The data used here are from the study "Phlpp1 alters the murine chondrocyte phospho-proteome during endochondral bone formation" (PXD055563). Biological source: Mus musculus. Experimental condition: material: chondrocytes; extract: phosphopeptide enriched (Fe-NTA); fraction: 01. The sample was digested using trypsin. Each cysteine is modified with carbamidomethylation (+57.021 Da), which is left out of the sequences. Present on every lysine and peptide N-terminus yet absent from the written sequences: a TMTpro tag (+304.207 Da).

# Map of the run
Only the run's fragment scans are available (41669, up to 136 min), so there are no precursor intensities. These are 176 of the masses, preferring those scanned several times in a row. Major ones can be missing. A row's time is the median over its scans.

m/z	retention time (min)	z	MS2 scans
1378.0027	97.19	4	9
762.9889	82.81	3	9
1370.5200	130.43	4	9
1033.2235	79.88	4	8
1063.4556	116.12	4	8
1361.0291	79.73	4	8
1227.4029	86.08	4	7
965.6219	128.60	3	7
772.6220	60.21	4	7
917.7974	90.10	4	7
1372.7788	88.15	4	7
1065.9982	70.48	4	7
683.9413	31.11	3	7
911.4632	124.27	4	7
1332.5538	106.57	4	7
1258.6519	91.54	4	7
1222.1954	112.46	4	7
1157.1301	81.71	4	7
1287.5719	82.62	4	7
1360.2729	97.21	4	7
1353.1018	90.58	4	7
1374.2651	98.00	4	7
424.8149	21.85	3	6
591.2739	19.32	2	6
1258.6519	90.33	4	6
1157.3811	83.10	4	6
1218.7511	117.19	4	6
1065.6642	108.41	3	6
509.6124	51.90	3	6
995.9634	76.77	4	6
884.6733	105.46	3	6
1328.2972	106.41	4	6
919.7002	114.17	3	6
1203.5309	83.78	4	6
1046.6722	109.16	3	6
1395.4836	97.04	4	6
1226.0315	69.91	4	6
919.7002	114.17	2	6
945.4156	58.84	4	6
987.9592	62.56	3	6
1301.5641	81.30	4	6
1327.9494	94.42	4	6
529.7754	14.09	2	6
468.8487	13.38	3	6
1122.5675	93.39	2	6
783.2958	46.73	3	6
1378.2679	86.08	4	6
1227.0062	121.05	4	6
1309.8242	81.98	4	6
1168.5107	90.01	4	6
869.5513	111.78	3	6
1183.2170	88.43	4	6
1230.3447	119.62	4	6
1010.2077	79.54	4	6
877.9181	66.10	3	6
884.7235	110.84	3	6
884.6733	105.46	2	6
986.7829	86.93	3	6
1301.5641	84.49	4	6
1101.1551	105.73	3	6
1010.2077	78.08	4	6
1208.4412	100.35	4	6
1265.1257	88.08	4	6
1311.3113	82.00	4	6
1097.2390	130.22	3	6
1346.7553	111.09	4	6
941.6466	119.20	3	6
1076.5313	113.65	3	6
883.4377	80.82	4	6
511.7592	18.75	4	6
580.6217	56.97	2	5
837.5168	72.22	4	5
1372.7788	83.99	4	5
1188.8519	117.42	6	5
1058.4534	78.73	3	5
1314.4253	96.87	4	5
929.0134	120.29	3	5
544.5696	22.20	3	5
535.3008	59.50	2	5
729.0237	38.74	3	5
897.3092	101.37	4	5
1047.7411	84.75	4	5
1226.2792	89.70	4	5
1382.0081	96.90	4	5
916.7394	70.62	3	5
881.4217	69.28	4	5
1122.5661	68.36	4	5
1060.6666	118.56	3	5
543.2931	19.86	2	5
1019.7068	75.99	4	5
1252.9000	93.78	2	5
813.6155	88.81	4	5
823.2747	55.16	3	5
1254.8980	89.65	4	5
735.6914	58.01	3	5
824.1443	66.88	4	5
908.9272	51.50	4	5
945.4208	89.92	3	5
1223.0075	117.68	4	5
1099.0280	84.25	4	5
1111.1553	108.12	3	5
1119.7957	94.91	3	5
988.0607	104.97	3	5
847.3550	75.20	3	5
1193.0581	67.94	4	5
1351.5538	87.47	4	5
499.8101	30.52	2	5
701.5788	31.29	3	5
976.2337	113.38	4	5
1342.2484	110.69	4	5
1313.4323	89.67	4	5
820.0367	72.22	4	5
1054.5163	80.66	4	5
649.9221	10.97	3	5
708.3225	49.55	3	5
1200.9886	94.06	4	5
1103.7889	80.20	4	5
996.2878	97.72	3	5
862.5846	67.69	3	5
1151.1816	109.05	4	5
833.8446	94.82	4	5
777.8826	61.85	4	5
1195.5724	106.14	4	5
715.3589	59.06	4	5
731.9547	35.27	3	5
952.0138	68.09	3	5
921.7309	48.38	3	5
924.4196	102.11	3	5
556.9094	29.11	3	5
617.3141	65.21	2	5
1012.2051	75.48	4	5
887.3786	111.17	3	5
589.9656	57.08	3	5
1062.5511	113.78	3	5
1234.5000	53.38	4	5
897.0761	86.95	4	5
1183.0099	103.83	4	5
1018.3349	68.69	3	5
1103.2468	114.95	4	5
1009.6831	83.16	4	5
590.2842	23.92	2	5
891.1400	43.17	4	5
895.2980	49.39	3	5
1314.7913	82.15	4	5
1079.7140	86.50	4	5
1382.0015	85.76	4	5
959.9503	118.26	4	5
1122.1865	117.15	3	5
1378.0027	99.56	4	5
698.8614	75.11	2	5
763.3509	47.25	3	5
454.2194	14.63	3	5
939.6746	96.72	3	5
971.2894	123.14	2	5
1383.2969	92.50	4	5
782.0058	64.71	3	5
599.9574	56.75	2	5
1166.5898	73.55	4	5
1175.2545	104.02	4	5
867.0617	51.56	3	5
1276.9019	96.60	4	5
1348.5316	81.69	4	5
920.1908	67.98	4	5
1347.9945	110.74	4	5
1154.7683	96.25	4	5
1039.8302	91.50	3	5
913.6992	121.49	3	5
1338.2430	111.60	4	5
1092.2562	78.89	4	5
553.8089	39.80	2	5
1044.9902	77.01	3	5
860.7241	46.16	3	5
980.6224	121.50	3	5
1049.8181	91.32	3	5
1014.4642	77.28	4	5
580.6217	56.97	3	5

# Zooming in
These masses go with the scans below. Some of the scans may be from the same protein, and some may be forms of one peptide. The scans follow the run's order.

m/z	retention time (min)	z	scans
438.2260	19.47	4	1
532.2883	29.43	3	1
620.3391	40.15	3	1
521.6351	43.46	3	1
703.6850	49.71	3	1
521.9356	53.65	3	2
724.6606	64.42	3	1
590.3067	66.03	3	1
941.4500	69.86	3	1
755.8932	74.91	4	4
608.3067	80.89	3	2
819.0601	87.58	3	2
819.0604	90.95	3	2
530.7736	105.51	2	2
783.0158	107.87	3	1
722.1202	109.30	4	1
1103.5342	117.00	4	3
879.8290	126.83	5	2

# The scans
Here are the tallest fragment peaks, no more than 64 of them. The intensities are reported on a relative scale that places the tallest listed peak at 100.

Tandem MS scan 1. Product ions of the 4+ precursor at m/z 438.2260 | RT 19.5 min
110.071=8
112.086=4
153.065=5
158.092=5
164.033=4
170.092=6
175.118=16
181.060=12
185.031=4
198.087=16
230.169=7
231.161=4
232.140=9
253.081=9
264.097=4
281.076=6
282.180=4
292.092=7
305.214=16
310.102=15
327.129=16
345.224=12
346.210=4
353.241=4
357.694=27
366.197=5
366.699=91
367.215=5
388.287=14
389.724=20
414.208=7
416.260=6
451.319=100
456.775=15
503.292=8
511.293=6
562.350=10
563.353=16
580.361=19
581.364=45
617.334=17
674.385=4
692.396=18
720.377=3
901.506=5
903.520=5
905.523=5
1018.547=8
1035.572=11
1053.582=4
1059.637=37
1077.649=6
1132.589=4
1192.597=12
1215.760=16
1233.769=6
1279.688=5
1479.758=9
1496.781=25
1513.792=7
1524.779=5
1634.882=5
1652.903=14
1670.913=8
Ion assignments:
ion	m/z
y1 +R	175.118
y2 +G	232.140
y3 +I	345.224
y4 +A	416.260
y5 +S	503.292
y6 +N	617.334
b1^2+ +R	231.161
y1-NH3	158.092
b6-H3PO4	1035.572
imm(H)	110.071
imm(R-NH3)	112.086
whole tag	305.214
Peptide call: RPS(ph)RHDNSAIGR
Conf.: 90%
Not ruled out: none
Protein: Rho guanine nucleotide exchange factor 12 (Arhgef12, Q8R4H2)

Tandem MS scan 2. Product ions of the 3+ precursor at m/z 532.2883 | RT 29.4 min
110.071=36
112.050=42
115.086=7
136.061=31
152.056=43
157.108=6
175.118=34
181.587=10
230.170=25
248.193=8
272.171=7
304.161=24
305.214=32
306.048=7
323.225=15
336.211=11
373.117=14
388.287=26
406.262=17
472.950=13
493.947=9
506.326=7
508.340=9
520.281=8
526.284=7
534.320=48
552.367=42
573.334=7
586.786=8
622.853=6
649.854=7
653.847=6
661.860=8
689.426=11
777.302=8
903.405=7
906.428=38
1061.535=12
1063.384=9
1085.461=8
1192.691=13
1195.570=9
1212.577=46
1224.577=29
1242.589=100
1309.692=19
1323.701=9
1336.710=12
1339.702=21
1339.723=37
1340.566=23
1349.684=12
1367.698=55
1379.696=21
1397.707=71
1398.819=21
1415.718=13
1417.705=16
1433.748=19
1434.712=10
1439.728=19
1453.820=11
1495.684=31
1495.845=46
Ion assignments:
ion	m/z
y2 +TK	552.367
y3 +H	689.426
y6 +PCD	1061.535
b1 +T	406.262
b2 +Q	534.320
b5 +PCD	906.428
y3-H2O^2+	336.211
y7-NH3^2+	586.786
a2	506.326
precursor-H2O^3+	526.284
imm(H)	110.071
whole tag	305.214
Peptide call: TQPCDHTK
Conf.: 98%
Not ruled out: none
Protein: CCN family member 1 (Ccn1, P18406)

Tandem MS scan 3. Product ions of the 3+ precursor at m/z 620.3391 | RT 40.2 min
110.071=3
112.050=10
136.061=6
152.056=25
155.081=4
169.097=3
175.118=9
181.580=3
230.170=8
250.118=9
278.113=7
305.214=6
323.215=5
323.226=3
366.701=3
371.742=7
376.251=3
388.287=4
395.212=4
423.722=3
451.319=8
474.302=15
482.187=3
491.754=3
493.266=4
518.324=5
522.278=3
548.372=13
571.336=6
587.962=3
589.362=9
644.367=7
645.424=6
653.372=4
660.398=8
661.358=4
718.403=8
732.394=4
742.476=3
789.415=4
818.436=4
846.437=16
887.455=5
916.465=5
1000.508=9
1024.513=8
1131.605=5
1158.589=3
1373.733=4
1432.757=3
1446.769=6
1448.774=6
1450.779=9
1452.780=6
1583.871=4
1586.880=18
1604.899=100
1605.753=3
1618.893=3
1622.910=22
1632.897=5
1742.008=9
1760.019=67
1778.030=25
Ion assignments:
ion	m/z
y1 +R	175.118
y4 +LVS	474.302
y7 +QTD	818.436
y8-H3PO4	887.455
y9-H3PO4	1024.513
b6-H3PO4^2+	644.367
imm(H)	110.071
whole tag	305.214
Peptide call: KHS(ph)QTDLVSR
Conf.: 80%
Not ruled out: KHSQT(ph)DLVSR, probability 5%
The peaks do not settle the modification site.
Protein: Tumor protein p53-inducible protein 11 (Trp53i11, Q4QQM4)

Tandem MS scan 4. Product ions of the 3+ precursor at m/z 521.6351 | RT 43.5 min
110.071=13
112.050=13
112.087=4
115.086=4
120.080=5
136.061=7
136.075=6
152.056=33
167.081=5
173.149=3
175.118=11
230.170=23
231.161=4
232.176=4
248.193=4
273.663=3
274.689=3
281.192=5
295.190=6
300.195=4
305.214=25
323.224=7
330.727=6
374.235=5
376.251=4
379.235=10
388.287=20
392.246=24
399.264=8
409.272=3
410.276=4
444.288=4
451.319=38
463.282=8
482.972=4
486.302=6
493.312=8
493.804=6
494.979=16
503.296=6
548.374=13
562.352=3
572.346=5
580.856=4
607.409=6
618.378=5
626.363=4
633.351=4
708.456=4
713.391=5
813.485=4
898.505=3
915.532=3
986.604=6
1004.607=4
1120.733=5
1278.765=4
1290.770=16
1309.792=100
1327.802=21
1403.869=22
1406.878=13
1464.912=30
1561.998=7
Ion assignments:
ion	m/z
y1 +K	451.319
y3 +GV	607.409
y4 +T	708.456
b1^2+ +R	231.161
b2^2+ +Q	295.190
y7-H3PO4	1004.607
b2-NH3	572.346
b4-H3PO4^2+	379.235
b6-H3PO4	915.532
imm(R-NH3)	112.087
whole tag	305.214
Peptide call: RQVS(ph)TGVK
Conf.: 75%
Not ruled out: none
Protein: Armadillo repeat containing, X-linked 4 (Armcx4, E9PWM3), if the peptide is right

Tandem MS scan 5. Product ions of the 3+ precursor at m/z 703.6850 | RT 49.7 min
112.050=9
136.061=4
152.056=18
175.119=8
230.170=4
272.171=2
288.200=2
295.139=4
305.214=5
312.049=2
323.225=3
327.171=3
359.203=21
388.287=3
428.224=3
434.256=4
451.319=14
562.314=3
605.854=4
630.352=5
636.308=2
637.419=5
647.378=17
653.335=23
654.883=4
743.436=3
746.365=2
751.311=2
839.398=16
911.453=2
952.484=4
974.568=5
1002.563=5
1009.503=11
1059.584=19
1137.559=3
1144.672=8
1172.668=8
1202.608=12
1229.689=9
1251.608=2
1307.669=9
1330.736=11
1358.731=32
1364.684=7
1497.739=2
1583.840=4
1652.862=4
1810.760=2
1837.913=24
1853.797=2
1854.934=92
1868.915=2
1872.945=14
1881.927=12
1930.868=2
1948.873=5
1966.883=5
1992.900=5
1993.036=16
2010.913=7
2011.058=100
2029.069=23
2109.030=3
Ion assignments:
ion	m/z
y1 +R	175.119
y3 +PS	359.203
y6 +PQS(ph)	751.311
b3 +RAD	647.378
b6 +LNQ	1002.563
b7 +G	1059.584
b8 +I	1172.668
b9 +G	1229.689
b10 +E	1358.731
b12 +PQ	1583.840
y4-H3PO4	428.224
y6-H3PO4	653.335
y6-H3PO4^2+	327.171
y8-H3PO4	839.398
y9-H3PO4	952.484
y10-H3PO4	1009.503
y11-H3PO4	1137.559
y12-H3PO4	1251.608
y13-H3PO4	1364.684
b3-NH3	630.352
b4-NH3	743.436
b13-H3PO4	1652.862
a6	974.568
a8	1144.672
a10	1330.736
precursor	2109.030
whole tag	305.214
Peptide call: RADLNQGIGEPQS(ph)PSR
Conf.: 99%
Not ruled out: none
Protein: EF-hand domain-containing protein D2 (Efhd2, Q9D8Y0)

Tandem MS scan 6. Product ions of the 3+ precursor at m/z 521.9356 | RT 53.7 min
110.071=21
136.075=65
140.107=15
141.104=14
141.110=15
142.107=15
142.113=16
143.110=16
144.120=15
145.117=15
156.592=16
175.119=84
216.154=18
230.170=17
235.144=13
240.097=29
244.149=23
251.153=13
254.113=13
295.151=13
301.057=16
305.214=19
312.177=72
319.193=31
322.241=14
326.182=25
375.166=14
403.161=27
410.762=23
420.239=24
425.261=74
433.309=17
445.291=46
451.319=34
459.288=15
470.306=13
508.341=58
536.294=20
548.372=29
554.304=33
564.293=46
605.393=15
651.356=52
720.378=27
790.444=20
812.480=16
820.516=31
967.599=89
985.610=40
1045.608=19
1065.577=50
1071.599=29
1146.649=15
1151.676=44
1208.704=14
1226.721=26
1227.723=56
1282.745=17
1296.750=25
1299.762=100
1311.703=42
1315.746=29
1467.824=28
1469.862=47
Ion assignments: nothing assigned
Peptide call: no reliable match

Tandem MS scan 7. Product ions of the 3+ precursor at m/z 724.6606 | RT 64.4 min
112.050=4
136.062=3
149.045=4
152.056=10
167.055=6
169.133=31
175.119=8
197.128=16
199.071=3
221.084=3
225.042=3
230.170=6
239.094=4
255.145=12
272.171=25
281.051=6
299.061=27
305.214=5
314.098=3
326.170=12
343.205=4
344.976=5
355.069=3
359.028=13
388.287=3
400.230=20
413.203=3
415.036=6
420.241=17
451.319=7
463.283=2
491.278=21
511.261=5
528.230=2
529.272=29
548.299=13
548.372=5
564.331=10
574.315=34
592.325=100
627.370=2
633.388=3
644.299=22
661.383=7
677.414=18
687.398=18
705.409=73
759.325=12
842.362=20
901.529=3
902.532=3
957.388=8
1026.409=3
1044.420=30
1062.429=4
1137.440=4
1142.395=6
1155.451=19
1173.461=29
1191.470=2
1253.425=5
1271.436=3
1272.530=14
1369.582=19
Ion assignments:
ion	m/z
y1 +R	175.119
y2 +P	272.171
y3 +A	343.205
y4 +G	400.230
y5 +E	529.272
y6 +D	644.299
y7 +D	759.325
y10 +SDT(ph)	1142.395
y11 +E	1271.436
b1 +D	420.241
b2 +A	491.278
b3 +T	592.325
b4 +I	705.409
b6 +PV	901.529
y2-NH3	255.145
y5-H2O	511.261
y8-H3PO4	842.362
y9-H3PO4	957.388
y10-H3PO4	1044.420
y11-H3PO4	1173.461
y11-H2O	1253.425
y12-H3PO4	1272.530
y13-H3PO4	1369.582
b3-H2O	574.315
b4-H2O	687.398
a2	463.283
a3	564.331
a4	677.414
int(PV-CO)	169.133
int(PV)	197.128
int(PVE)	326.170
int(PVES)	413.203
int(PVESD)	528.230
whole tag	305.214
b6 isotope	902.532
Peptide call: DATIPVESDT(ph)DDEGAPR
Conf.: 98%
Not ruled out: none
Protein: 60S ribosomal export protein NMD3 (Nmd3, Q99L48)

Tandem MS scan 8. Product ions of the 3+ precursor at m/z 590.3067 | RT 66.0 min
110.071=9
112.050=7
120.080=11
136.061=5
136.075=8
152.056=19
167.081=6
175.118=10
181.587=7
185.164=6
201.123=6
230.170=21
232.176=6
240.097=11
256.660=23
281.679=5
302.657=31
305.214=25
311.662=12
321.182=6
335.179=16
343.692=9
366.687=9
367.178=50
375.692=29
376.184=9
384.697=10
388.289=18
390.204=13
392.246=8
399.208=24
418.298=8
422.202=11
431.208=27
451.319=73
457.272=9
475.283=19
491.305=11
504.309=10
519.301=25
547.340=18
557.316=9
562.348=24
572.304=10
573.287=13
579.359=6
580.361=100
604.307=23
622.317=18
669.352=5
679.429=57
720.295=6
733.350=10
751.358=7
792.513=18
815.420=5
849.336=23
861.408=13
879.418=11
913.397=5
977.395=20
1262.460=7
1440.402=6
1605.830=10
Ion assignments:
ion	m/z
y1 +K	451.319
y2 +E	580.361
y3 +V	679.429
y4 +L	792.513
b1 +S	392.246
b3 +T(ph)M(ox)	720.295
b4 +E	849.336
b5 +Q	977.395
y2-H2O	562.348
y2-H2O^2+	281.679
b2-H3PO4	475.283
b3-H3PO4	622.317
b4-H3PO4	751.358
b5-H3PO4	879.418
b5-CH4SO	913.397
whole tag	305.214
Peptide call: ST(ph)M(ox)EQLVEK
Conf.: 95%
Not ruled out: none
Protein: Myotubularin-related protein 13 (Sbf2, E9PXF8)

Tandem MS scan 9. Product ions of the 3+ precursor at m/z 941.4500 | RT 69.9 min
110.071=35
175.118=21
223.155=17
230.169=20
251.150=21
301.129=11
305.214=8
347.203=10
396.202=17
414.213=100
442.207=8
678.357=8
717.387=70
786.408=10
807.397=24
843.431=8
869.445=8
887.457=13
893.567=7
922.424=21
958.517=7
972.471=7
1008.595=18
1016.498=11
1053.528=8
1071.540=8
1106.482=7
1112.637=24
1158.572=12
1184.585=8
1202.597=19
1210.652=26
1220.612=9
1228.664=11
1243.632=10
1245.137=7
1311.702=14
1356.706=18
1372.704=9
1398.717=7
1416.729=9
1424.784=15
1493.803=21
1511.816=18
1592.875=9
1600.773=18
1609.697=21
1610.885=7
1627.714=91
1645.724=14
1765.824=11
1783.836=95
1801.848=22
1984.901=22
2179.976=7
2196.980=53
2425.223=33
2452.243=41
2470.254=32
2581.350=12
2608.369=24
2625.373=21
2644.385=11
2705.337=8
Ion assignments:
ion	m/z
y1 +R	175.118
y3 +AT	347.203
y7	717.387
y8-H3PO4	786.408
y9-H3PO4	887.457
y10-H3PO4	1016.498
y12-H3PO4	1202.597
y14-H3PO4	1416.729
b3-H3PO4	893.567
b4-H3PO4	1008.595
b6-H3PO4	1210.652
b7-H3PO4	1311.702
b8-H3PO4	1424.784
b9-H3PO4	1511.816
b10-H3PO4	1610.885
whole tag	305.214
Peptide call: SKS(ph)DSDTLSVETS(ph)PSSVATR
Conf.: 40%
Not ruled out: S(ph)KSDSDTLSVETS(ph)PSSVATR, probability 30%; SKSDS(ph)DTLSVETS(ph)PSSVATR, probability 10%; SKSDSDT(ph)LSVETS(ph)PSSVATR, probability 10%
The peaks do not settle the modification site.
Protein: DNA (cytosine-5)-methyltransferase 1 (Dnmt1, P13864)

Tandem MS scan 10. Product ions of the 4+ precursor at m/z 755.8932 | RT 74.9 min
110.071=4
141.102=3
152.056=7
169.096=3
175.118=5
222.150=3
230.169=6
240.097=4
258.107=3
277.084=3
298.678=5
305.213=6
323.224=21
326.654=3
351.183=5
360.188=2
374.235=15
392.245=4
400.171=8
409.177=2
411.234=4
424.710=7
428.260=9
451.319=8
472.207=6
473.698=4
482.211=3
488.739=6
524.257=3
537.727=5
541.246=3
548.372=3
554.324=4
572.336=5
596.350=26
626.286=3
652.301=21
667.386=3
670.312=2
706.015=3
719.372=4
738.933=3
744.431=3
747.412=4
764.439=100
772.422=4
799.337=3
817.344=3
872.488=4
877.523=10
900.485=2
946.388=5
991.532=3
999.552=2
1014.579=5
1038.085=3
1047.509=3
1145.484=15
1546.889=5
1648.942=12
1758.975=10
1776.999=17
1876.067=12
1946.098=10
Ion assignments: nothing assigned
Peptide call: no confident match

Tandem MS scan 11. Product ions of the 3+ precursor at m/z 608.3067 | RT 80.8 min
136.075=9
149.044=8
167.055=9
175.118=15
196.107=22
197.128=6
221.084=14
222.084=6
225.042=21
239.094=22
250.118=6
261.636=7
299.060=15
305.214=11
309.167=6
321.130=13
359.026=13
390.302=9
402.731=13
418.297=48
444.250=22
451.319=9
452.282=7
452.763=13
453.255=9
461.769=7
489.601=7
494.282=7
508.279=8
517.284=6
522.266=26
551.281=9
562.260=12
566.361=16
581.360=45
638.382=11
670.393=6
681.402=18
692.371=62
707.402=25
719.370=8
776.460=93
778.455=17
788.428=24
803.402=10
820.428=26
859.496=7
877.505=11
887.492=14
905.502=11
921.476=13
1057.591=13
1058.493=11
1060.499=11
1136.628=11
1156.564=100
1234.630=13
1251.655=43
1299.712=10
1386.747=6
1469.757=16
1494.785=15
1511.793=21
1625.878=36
Ion assignments:
ion	m/z
y1 +R	175.118
y4 +PSY	522.266
y4^2+	261.636
y6 +IG	692.371
y7 +Q	820.428
y8 +T	921.476
b1 +L	418.297
b2 +Y	581.360
b3 +G	638.382
y5-NH3	562.260
y7-NH3	803.402
b4-H3PO4	707.402
b6-H3PO4	905.502
a1	390.302
imm(Y)	136.075
whole tag	305.214
Peptide call: LYGS(ph)PTQIGPSYR
Conf.: 99%
Not ruled out: none
Protein: Putative Polycomb group protein ASXL2 (Asxl2, Q8BZ32)

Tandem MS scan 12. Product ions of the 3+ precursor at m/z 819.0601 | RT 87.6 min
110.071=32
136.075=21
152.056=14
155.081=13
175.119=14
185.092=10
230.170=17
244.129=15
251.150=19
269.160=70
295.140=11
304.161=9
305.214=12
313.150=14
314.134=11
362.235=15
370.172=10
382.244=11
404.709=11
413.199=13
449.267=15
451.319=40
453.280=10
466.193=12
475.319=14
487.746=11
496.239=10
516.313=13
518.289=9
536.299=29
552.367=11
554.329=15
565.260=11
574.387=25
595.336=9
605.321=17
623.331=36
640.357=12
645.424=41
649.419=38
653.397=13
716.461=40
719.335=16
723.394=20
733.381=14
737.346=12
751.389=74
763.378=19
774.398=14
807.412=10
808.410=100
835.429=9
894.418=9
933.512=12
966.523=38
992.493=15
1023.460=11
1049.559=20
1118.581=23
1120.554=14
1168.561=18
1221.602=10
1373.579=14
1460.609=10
Ion assignments:
ion	m/z
y2 +HL	269.160
y3 +I	382.244
y4 +A	453.280
y5 +T	554.329
y6 +V	653.397
y9 +PTD	966.523
b1 +G	362.235
b2 +S	449.267
b3 +S	536.299
b4 +S	623.331
b5 +Q	751.389
b6 +G	808.410
b8 +PS	992.493
b9 +Q	1120.554
b10 +T	1221.602
y2-H2O	251.150
y10-H3PO4	1049.559
b3-H2O	518.289
b4-H2O	605.321
b5-H2O	733.381
a4	595.336
a5	723.394
int(GP)	155.081
int(PS)	185.092
int(PSQ-H2O)	295.140
int(PSQ)	313.150
int(PTD)	314.134
int(SQGP)	370.172
int(PTDV)	413.199
imm(H)	110.071
whole tag	305.214
Peptide call: GSSSQGPSQTST(ph)PTDVTAIHL
Conf.: 85%
Not ruled out: GSSSQGPSQTS(ph)TPTDVTAIHL, probability 10%
The peaks do not settle the modification site.
Protein: G1/S-specific cyclin-D3 (Ccnd3, P30282)

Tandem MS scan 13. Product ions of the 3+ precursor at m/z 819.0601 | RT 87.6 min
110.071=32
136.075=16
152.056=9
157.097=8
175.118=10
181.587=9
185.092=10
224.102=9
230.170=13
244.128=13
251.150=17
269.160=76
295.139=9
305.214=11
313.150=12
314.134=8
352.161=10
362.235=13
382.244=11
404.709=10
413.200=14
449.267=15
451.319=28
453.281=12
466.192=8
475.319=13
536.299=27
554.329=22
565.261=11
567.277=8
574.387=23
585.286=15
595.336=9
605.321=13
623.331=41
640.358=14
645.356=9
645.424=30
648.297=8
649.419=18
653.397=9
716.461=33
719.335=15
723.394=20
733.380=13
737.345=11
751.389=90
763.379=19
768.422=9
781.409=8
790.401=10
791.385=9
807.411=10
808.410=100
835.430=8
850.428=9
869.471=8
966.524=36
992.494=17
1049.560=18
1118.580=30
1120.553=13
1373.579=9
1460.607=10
Same precursor as scan 12 and at about the same time. Recurring here: scan 12's b8, b9, y2, y3, y4, y5, y6 and y9.
Ion assignments:
ion	m/z
y2 +HL	269.160
y3 +I	382.244
y4 +A	453.281
y5 +T	554.329
y6 +V	653.397
y7 +D	768.422
y8 +T	869.471
y9 +P	966.524
b1 +G	362.235
b2 +S	449.267
b3 +S	536.299
b4 +S	623.331
b5 +Q	751.389
b6 +G	808.410
b8 +PS	992.494
b9 +Q	1120.553
y2-H2O	251.150
y10-H3PO4	1049.560
b4-H2O	605.321
b5-H2O	733.380
b6-H2O	790.401
b6-NH3	791.385
a4	595.336
a5	723.394
int(PS-CO)	157.097
int(PS)	185.092
int(PSQ-H2O)	295.139
int(PSQ)	313.150
int(PTD)	314.134
int(PTDV)	413.200
int(PTDVTA)	585.286
imm(H)	110.071
whole tag	305.214
Peptide call: GSSSQGPSQTST(ph)PTDVTAIHL
Conf.: 80%
Not ruled out: GSSSQGPSQTS(ph)TPTDVTAIHL, probability 15%
The peaks do not settle the modification site.
Protein: G1/S-specific cyclin-D3 (Ccnd3, P30282)

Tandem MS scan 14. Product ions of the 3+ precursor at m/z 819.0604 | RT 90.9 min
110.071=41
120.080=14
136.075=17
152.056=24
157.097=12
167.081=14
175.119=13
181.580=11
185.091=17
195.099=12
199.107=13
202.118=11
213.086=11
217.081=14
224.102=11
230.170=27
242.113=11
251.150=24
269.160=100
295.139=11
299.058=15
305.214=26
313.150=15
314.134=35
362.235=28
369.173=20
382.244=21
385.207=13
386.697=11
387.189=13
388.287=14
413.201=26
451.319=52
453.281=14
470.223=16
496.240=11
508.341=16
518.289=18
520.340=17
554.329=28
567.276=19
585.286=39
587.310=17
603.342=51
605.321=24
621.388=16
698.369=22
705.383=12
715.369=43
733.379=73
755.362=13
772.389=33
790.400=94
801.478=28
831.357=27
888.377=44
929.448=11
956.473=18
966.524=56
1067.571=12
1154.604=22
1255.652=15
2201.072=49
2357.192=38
Ion assignments:
ion	m/z
y2 +HL	269.160
y3 +I	382.244
y4 +A	453.281
y5 +T	554.329
y9	966.524
y10 +T	1067.571
y11 +S	1154.604
y12 +T	1255.652
b1 +G	362.235
b5	831.357
b6 +G	888.377
y2-H2O	251.150
b3-H3PO4	518.289
b4-H3PO4	605.321
b5-H3PO4	733.379
b6-H3PO4	790.400
int(GPS-H2O)	224.102
int(GPS)	242.113
int(PSQ-H2O)	295.139
int(PSQ)	313.150
int(PTD)	314.134
int(TSTP)	387.189
int(PTDV)	413.201
int(PTDVTA)	585.286
imm(H)	110.071
whole tag	305.214
Peptide call: GSS(ph)SQGPSQTSTPTDVTAIHL
Conf.: 50%
Not ruled out: GS(ph)SSQGPSQTSTPTDVTAIHL, probability 30%; GSSS(ph)QGPSQTSTPTDVTAIHL, probability 20%
The peaks do not settle the modification site.
Protein: G1/S-specific cyclin-D3 (Ccnd3, P30282)

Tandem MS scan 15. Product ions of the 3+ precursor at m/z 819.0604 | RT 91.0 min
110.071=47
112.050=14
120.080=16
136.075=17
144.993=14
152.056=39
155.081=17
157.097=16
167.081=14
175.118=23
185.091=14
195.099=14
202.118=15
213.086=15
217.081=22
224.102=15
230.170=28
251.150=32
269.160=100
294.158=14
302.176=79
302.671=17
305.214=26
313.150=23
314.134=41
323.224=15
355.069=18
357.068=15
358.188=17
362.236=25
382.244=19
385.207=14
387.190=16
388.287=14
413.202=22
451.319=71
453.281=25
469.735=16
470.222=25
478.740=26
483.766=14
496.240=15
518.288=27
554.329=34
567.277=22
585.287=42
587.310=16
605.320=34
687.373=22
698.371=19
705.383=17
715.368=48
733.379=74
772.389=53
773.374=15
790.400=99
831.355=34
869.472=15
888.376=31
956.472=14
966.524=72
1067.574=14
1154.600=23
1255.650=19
Ion assignments:
ion	m/z
y2 +HL	269.160
y3 +I	382.244
y4 +A	453.281
y5 +T	554.329
y8 +TDV	869.472
y9 +P	966.524
y9^2+	483.766
y10 +T	1067.574
y11 +S	1154.600
y12 +T	1255.650
b1 +G	362.236
b5	831.355
b6 +G	888.376
y2-H2O	251.150
b3-H3PO4	518.288
b4-H3PO4	605.320
b5-H3PO4	733.379
b6-H3PO4	790.400
int(PSQ)	313.150
int(PTD)	314.134
int(TSTP)	387.190
int(PTDV)	413.202
int(PTDVTA)	585.287
imm(H)	110.071
whole tag	305.214
Peptide call: GSS(ph)SQGPSQTSTPTDVTAIHL
Conf.: 50%
Not ruled out: GS(ph)SSQGPSQTSTPTDVTAIHL, probability 30%; GSSS(ph)QGPSQTSTPTDVTAIHL, probability 20%
The peaks do not settle the modification site.
Protein: G1/S-specific cyclin-D3 (Ccnd3, P30282)

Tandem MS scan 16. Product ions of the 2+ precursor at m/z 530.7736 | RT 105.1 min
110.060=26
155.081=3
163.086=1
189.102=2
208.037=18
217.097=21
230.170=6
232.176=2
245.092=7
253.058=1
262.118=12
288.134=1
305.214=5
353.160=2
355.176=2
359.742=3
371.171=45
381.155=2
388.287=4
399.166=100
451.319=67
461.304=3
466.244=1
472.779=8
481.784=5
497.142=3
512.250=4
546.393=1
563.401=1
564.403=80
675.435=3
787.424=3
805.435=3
Ion assignments: nothing assigned
Peptide call: no peptide assigned

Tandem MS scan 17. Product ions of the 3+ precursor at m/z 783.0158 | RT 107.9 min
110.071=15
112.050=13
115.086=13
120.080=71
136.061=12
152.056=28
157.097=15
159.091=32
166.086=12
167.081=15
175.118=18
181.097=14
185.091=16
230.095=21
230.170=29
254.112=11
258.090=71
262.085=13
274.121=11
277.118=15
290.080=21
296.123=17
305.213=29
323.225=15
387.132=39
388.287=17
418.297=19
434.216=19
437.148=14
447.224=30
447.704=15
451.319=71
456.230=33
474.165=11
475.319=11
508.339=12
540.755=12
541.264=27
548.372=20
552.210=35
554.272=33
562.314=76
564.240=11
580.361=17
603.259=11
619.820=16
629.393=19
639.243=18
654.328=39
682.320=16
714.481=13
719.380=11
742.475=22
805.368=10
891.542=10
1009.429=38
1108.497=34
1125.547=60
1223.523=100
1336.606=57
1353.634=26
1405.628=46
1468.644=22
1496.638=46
Ion assignments:
ion	m/z
y1 +F	166.086
y4 +PCE	552.210
y5 +S	639.243
b5^2+	447.704
b6 +D	1009.429
b7 +V	1108.497
b8 +D	1223.523
b9 +L	1336.606
b10 +C	1496.638
b11^2+ +L	805.368
y2-H2O	277.118
y3-H2O	437.148
b3-H3PO4	562.314
b6-H3PO4^2+	456.230
b8-H3PO4	1125.547
b8-H2O^2+	603.259
b9-H3PO4^2+	619.820
a10	1468.644
int(SP-CO)	157.097
int(SP-H2O)	167.081
int(SP)	185.091
int(PC-CO)	230.095
int(PC)	258.090
int(CE-CO)	262.085
int(LC)	274.121
int(CE)	290.080
int(PCE)	387.132
int(SPCE)	474.165
int(PHDVD)	564.240
imm(H)	110.071
imm(F)	120.080
whole tag	305.213
Peptide call: STS(ph)PHDVDLCLVSPCEF
Conf.: 80%
Not ruled out: ST(ph)SPHDVDLCLVSPCEF, probability 20%
The peaks do not settle the modification site.
Protein: Microtubule-associated protein 1S (Map1s, Q8C052)

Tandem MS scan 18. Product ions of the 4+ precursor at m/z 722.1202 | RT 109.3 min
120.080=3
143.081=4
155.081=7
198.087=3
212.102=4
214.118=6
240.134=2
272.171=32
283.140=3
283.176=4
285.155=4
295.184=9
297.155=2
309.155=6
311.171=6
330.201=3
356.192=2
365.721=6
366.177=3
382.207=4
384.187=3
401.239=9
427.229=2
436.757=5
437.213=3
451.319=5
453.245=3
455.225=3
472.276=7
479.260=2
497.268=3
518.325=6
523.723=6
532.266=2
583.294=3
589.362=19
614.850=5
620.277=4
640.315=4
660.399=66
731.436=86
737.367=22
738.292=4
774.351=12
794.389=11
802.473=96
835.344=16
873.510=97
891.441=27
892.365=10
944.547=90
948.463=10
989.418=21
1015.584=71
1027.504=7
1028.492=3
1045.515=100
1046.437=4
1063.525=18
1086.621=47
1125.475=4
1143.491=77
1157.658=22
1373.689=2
Ion assignments:
ion	m/z
y2 +PR	272.171
y7	738.292
y8 +P	835.344
y9 +G	892.365
y10 +P	989.418
y11 +G	1046.437
y11^2+	523.723
y12 +P	1143.491
b3 +AAA	518.325
b4 +A	589.362
b5 +A	660.399
b6 +A	731.436
b7 +A	802.473
b8 +A	873.510
b9 +A	944.547
b10 +A	1015.584
b11 +A	1086.621
b12 +A	1157.658
y6-H3PO4	583.294
y7-H3PO4	640.315
y8-H3PO4	737.367
y9-H3PO4	794.389
y10-H3PO4	891.441
y11-H3PO4	948.463
y12-H3PO4	1045.515
y12-H2O	1125.475
y13-NH3^2+	620.277
y16-H3PO4	1373.689
int(AA)	143.081
int(PG)	155.081
int(GPG)	212.102
int(AAA)	214.118
int(AAAA)	285.155
int(PGPG)	309.155
int(PGPGG)	366.177
Peptide call: AAAAAAAAAAAAASVGGTIPGPGPGGGQS(ph)PR
Conf.: 99%
Not ruled out: none
Protein: Putative Polycomb group protein ASXL2 (Asxl2, Q8BZ32)

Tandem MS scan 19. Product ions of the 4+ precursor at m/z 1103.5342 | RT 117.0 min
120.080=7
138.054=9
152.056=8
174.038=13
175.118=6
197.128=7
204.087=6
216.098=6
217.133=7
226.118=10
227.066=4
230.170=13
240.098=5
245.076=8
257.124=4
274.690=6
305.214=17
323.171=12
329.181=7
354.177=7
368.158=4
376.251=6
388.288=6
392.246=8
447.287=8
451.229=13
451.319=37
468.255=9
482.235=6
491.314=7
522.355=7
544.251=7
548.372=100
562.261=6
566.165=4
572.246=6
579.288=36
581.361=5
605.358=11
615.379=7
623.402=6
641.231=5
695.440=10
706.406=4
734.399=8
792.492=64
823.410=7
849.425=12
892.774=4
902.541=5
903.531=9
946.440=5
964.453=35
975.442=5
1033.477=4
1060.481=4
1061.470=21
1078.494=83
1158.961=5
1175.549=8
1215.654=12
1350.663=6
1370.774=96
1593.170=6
Ion assignments:
ion	m/z
y1 +K	451.319
y2 +P	548.372
y2^2+	274.690
y3 +F	695.440
y4 +P	792.492
y9	1370.774
b1 +S	392.246
b2 +V	491.314
b3 +N	605.358
b4 +E	734.399
b5 +D	849.425
b6 +D	964.453
b7 +N	1078.494
b8 +P	1175.549
y5-NH3	903.531
b6-H2O	946.440
b7-H2O	1060.481
b7-NH3	1061.470
a4	706.406
int(SQ)	216.098
int(QP)	226.118
int(ED-H2O)	227.066
int(ED)	245.076
int(QQ)	257.124
int(QPP)	323.171
int(ISQ)	329.181
int(PQQ)	354.177
int(QPPQ)	451.229
int(PQQQ)	482.235
int(PPS(ph)PI)	572.246
int(PPQQQ)	579.288
imm(F)	120.080
whole tag	305.214
Peptide call: SVNEDDNPPS(ph)PIGGDM(ox)MDSLISQLQPPQQQPFPK
Conf.: 40%
Not ruled out: SVNEDDNPPS(ph)PIGGDMM(ox)DSLISQLQPPQQQPFPK, probability 40%
The peaks do not settle the modification site.
Protein: Mediator of RNA polymerase II transcription subunit 14 (Med14, A2ABV5), if the peptide is right

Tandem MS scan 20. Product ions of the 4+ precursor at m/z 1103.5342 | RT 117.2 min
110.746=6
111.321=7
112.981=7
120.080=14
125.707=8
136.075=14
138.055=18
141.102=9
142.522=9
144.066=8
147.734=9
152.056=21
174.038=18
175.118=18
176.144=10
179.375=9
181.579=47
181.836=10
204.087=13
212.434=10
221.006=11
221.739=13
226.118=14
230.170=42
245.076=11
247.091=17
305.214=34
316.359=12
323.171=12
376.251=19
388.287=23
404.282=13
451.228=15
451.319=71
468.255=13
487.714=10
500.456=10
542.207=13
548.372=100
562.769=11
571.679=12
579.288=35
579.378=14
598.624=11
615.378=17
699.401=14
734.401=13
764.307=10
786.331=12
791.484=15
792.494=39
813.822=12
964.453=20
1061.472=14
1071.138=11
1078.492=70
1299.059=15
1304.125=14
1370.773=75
Ion assignments:
ion	m/z
y1 +K	451.319
y2 +P	548.372
y4 +PF	792.494
y9	1370.773
b4	734.401
b6 +DD	964.453
b7 +N	1078.492
b7-NH3	1061.472
int(QPP)	323.171
int(QPPQ)	451.228
int(PPQQQ)	579.288
imm(F)	120.080
whole tag	305.214
Peptide call: SVNEDDNPPS(ph)PIGGDM(ox)MDSLISQLQPPQQQPFPK
Conf.: 25%
Not ruled out: SVNEDDNPPS(ph)PIGGDMM(ox)DSLISQLQPPQQQPFPK, probability 25%
The peaks do not settle the modification site.
Protein: Mediator of RNA polymerase II transcription subunit 14 (Med14, A2ABV5), if the peptide is right

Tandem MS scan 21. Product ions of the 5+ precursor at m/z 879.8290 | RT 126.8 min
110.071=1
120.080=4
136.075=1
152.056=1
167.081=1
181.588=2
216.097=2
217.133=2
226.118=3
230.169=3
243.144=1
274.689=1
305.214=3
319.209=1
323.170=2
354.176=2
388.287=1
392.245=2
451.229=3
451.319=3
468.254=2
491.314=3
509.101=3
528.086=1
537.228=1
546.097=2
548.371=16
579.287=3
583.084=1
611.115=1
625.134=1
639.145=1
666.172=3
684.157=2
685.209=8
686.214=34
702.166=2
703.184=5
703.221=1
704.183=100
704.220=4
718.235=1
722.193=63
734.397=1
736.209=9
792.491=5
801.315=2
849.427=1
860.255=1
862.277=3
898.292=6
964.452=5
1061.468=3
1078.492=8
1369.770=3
Ion assignments:
ion	m/z
y1 +K	451.319
y2 +P	548.371
y2^2+	274.689
y4 +PF	792.491
b1 +S	392.245
b2 +V	491.314
b4 +NE	734.397
b5 +D	849.427
b6 +D	964.452
b7 +N	1078.492
b7-NH3	1061.468
imm(F)	120.080
whole tag	305.214
Peptide call: SVNEDDNPPS(ph)PIGGDMMDSLISQLQPPQQQPFPK
Conf.: 60%
Not ruled out: SVNEDDNPPSPIGGDMMDS(ph)LISQLQPPQQQPFPK, probability 15%; SVNEDDNPPSPIGGDMMDSLIS(ph)QLQPPQQQPFPK, probability 15%
The peaks do not settle the modification site.
Protein: Mediator of RNA polymerase II transcription subunit 14 (Med14, A2ABV5)

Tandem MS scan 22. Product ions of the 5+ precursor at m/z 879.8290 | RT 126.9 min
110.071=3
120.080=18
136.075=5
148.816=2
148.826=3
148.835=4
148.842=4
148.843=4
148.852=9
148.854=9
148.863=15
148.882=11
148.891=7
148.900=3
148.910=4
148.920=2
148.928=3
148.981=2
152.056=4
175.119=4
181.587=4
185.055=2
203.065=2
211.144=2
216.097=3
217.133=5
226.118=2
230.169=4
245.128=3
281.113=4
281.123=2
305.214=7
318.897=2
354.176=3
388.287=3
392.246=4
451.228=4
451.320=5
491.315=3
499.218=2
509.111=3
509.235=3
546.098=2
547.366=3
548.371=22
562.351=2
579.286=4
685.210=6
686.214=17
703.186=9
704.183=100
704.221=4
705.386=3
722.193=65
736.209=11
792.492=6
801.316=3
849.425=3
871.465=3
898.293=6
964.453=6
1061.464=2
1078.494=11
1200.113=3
Ion assignments:
ion	m/z
y1 +K	451.320
y2 +P	548.371
y4 +PF	792.492
b1 +S	392.246
b2 +V	491.315
b5 +NED	849.425
b6 +D	964.453
b7 +N	1078.494
b7-NH3	1061.464
imm(F)	120.080
whole tag	305.214
Peptide call: SVNEDDNPPS(ph)PIGGDMMDSLISQLQPPQQQPFPK
Conf.: 40%
Not ruled out: SVNEDDNPPSPIGGDMMDS(ph)LISQLQPPQQQPFPK, probability 10%; SVNEDDNPPSPIGGDMMDSLIS(ph)QLQPPQQQPFPK, probability 10%
The peaks do not settle the modification site.
Protein: Mediator of RNA polymerase II transcription subunit 14 (Med14, A2ABV5), if the peptide is right

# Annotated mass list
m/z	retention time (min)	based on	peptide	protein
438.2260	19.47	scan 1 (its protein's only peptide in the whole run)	RPS(ph)RHDNSAIGR	Arhgef12 (rests on one peptide)
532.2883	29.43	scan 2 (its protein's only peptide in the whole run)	TQPCDHTK	Ccn1 (rests on one peptide)
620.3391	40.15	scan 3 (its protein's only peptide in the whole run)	KHS(ph)QTDLVSR (site uncertain)	Trp53i11 (rests on one peptide)
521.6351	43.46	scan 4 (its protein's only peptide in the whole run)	RQVS(ph)TGVK (uncertain)	Armcx4, if the peptide is right (rests on one peptide)
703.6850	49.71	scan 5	RADLNQGIGEPQS(ph)PSR	Efhd2
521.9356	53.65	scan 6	unknown	-
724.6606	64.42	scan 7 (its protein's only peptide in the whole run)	DATIPVESDT(ph)DDEGAPR	Nmd3 (rests on one peptide)
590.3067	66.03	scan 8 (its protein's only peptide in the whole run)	ST(ph)M(ox)EQLVEK	Sbf2 (rests on one peptide)
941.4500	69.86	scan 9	SKS(ph)DSDTLSVETS(ph)PSSVATR (site uncertain)	Dnmt1
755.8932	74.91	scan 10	unknown	-
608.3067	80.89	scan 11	LYGS(ph)PTQIGPSYR	Asxl2
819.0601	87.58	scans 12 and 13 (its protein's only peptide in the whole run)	GSSSQGPSQTST(ph)PTDVTAIHL (site uncertain)	Ccnd3 (rests on one peptide)
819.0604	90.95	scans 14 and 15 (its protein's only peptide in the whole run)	GSS(ph)SQGPSQTSTPTDVTAIHL (site uncertain)	Ccnd3 (rests on one peptide)
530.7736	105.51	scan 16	unknown	-
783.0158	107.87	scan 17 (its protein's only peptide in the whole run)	STS(ph)PHDVDLCLVSPCEF (site uncertain)	Map1s (rests on one peptide)
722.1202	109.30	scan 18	AAAAAAAAAAAAASVGGTIPGPGPGGGQS(ph)PR	Asxl2
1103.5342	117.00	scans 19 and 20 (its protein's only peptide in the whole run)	SVNEDDNPPS(ph)PIGGDM(ox)MDSLISQLQPPQQQPFPK (only a guess)	Med14, if the peptide is right (rests on one peptide)
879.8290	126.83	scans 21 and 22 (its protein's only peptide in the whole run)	SVNEDDNPPS(ph)PIGGDMMDSLISQLQPPQQQPFPK (site uncertain)	Med14 (rests on one peptide)

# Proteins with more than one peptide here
- Scans 11 and 18: 2 peptides of Putative Polycomb group protein ASXL2 (Asxl2, Q8BZ32). These scans cover residues 625-655 and 1251-1263 of its 1370 residues.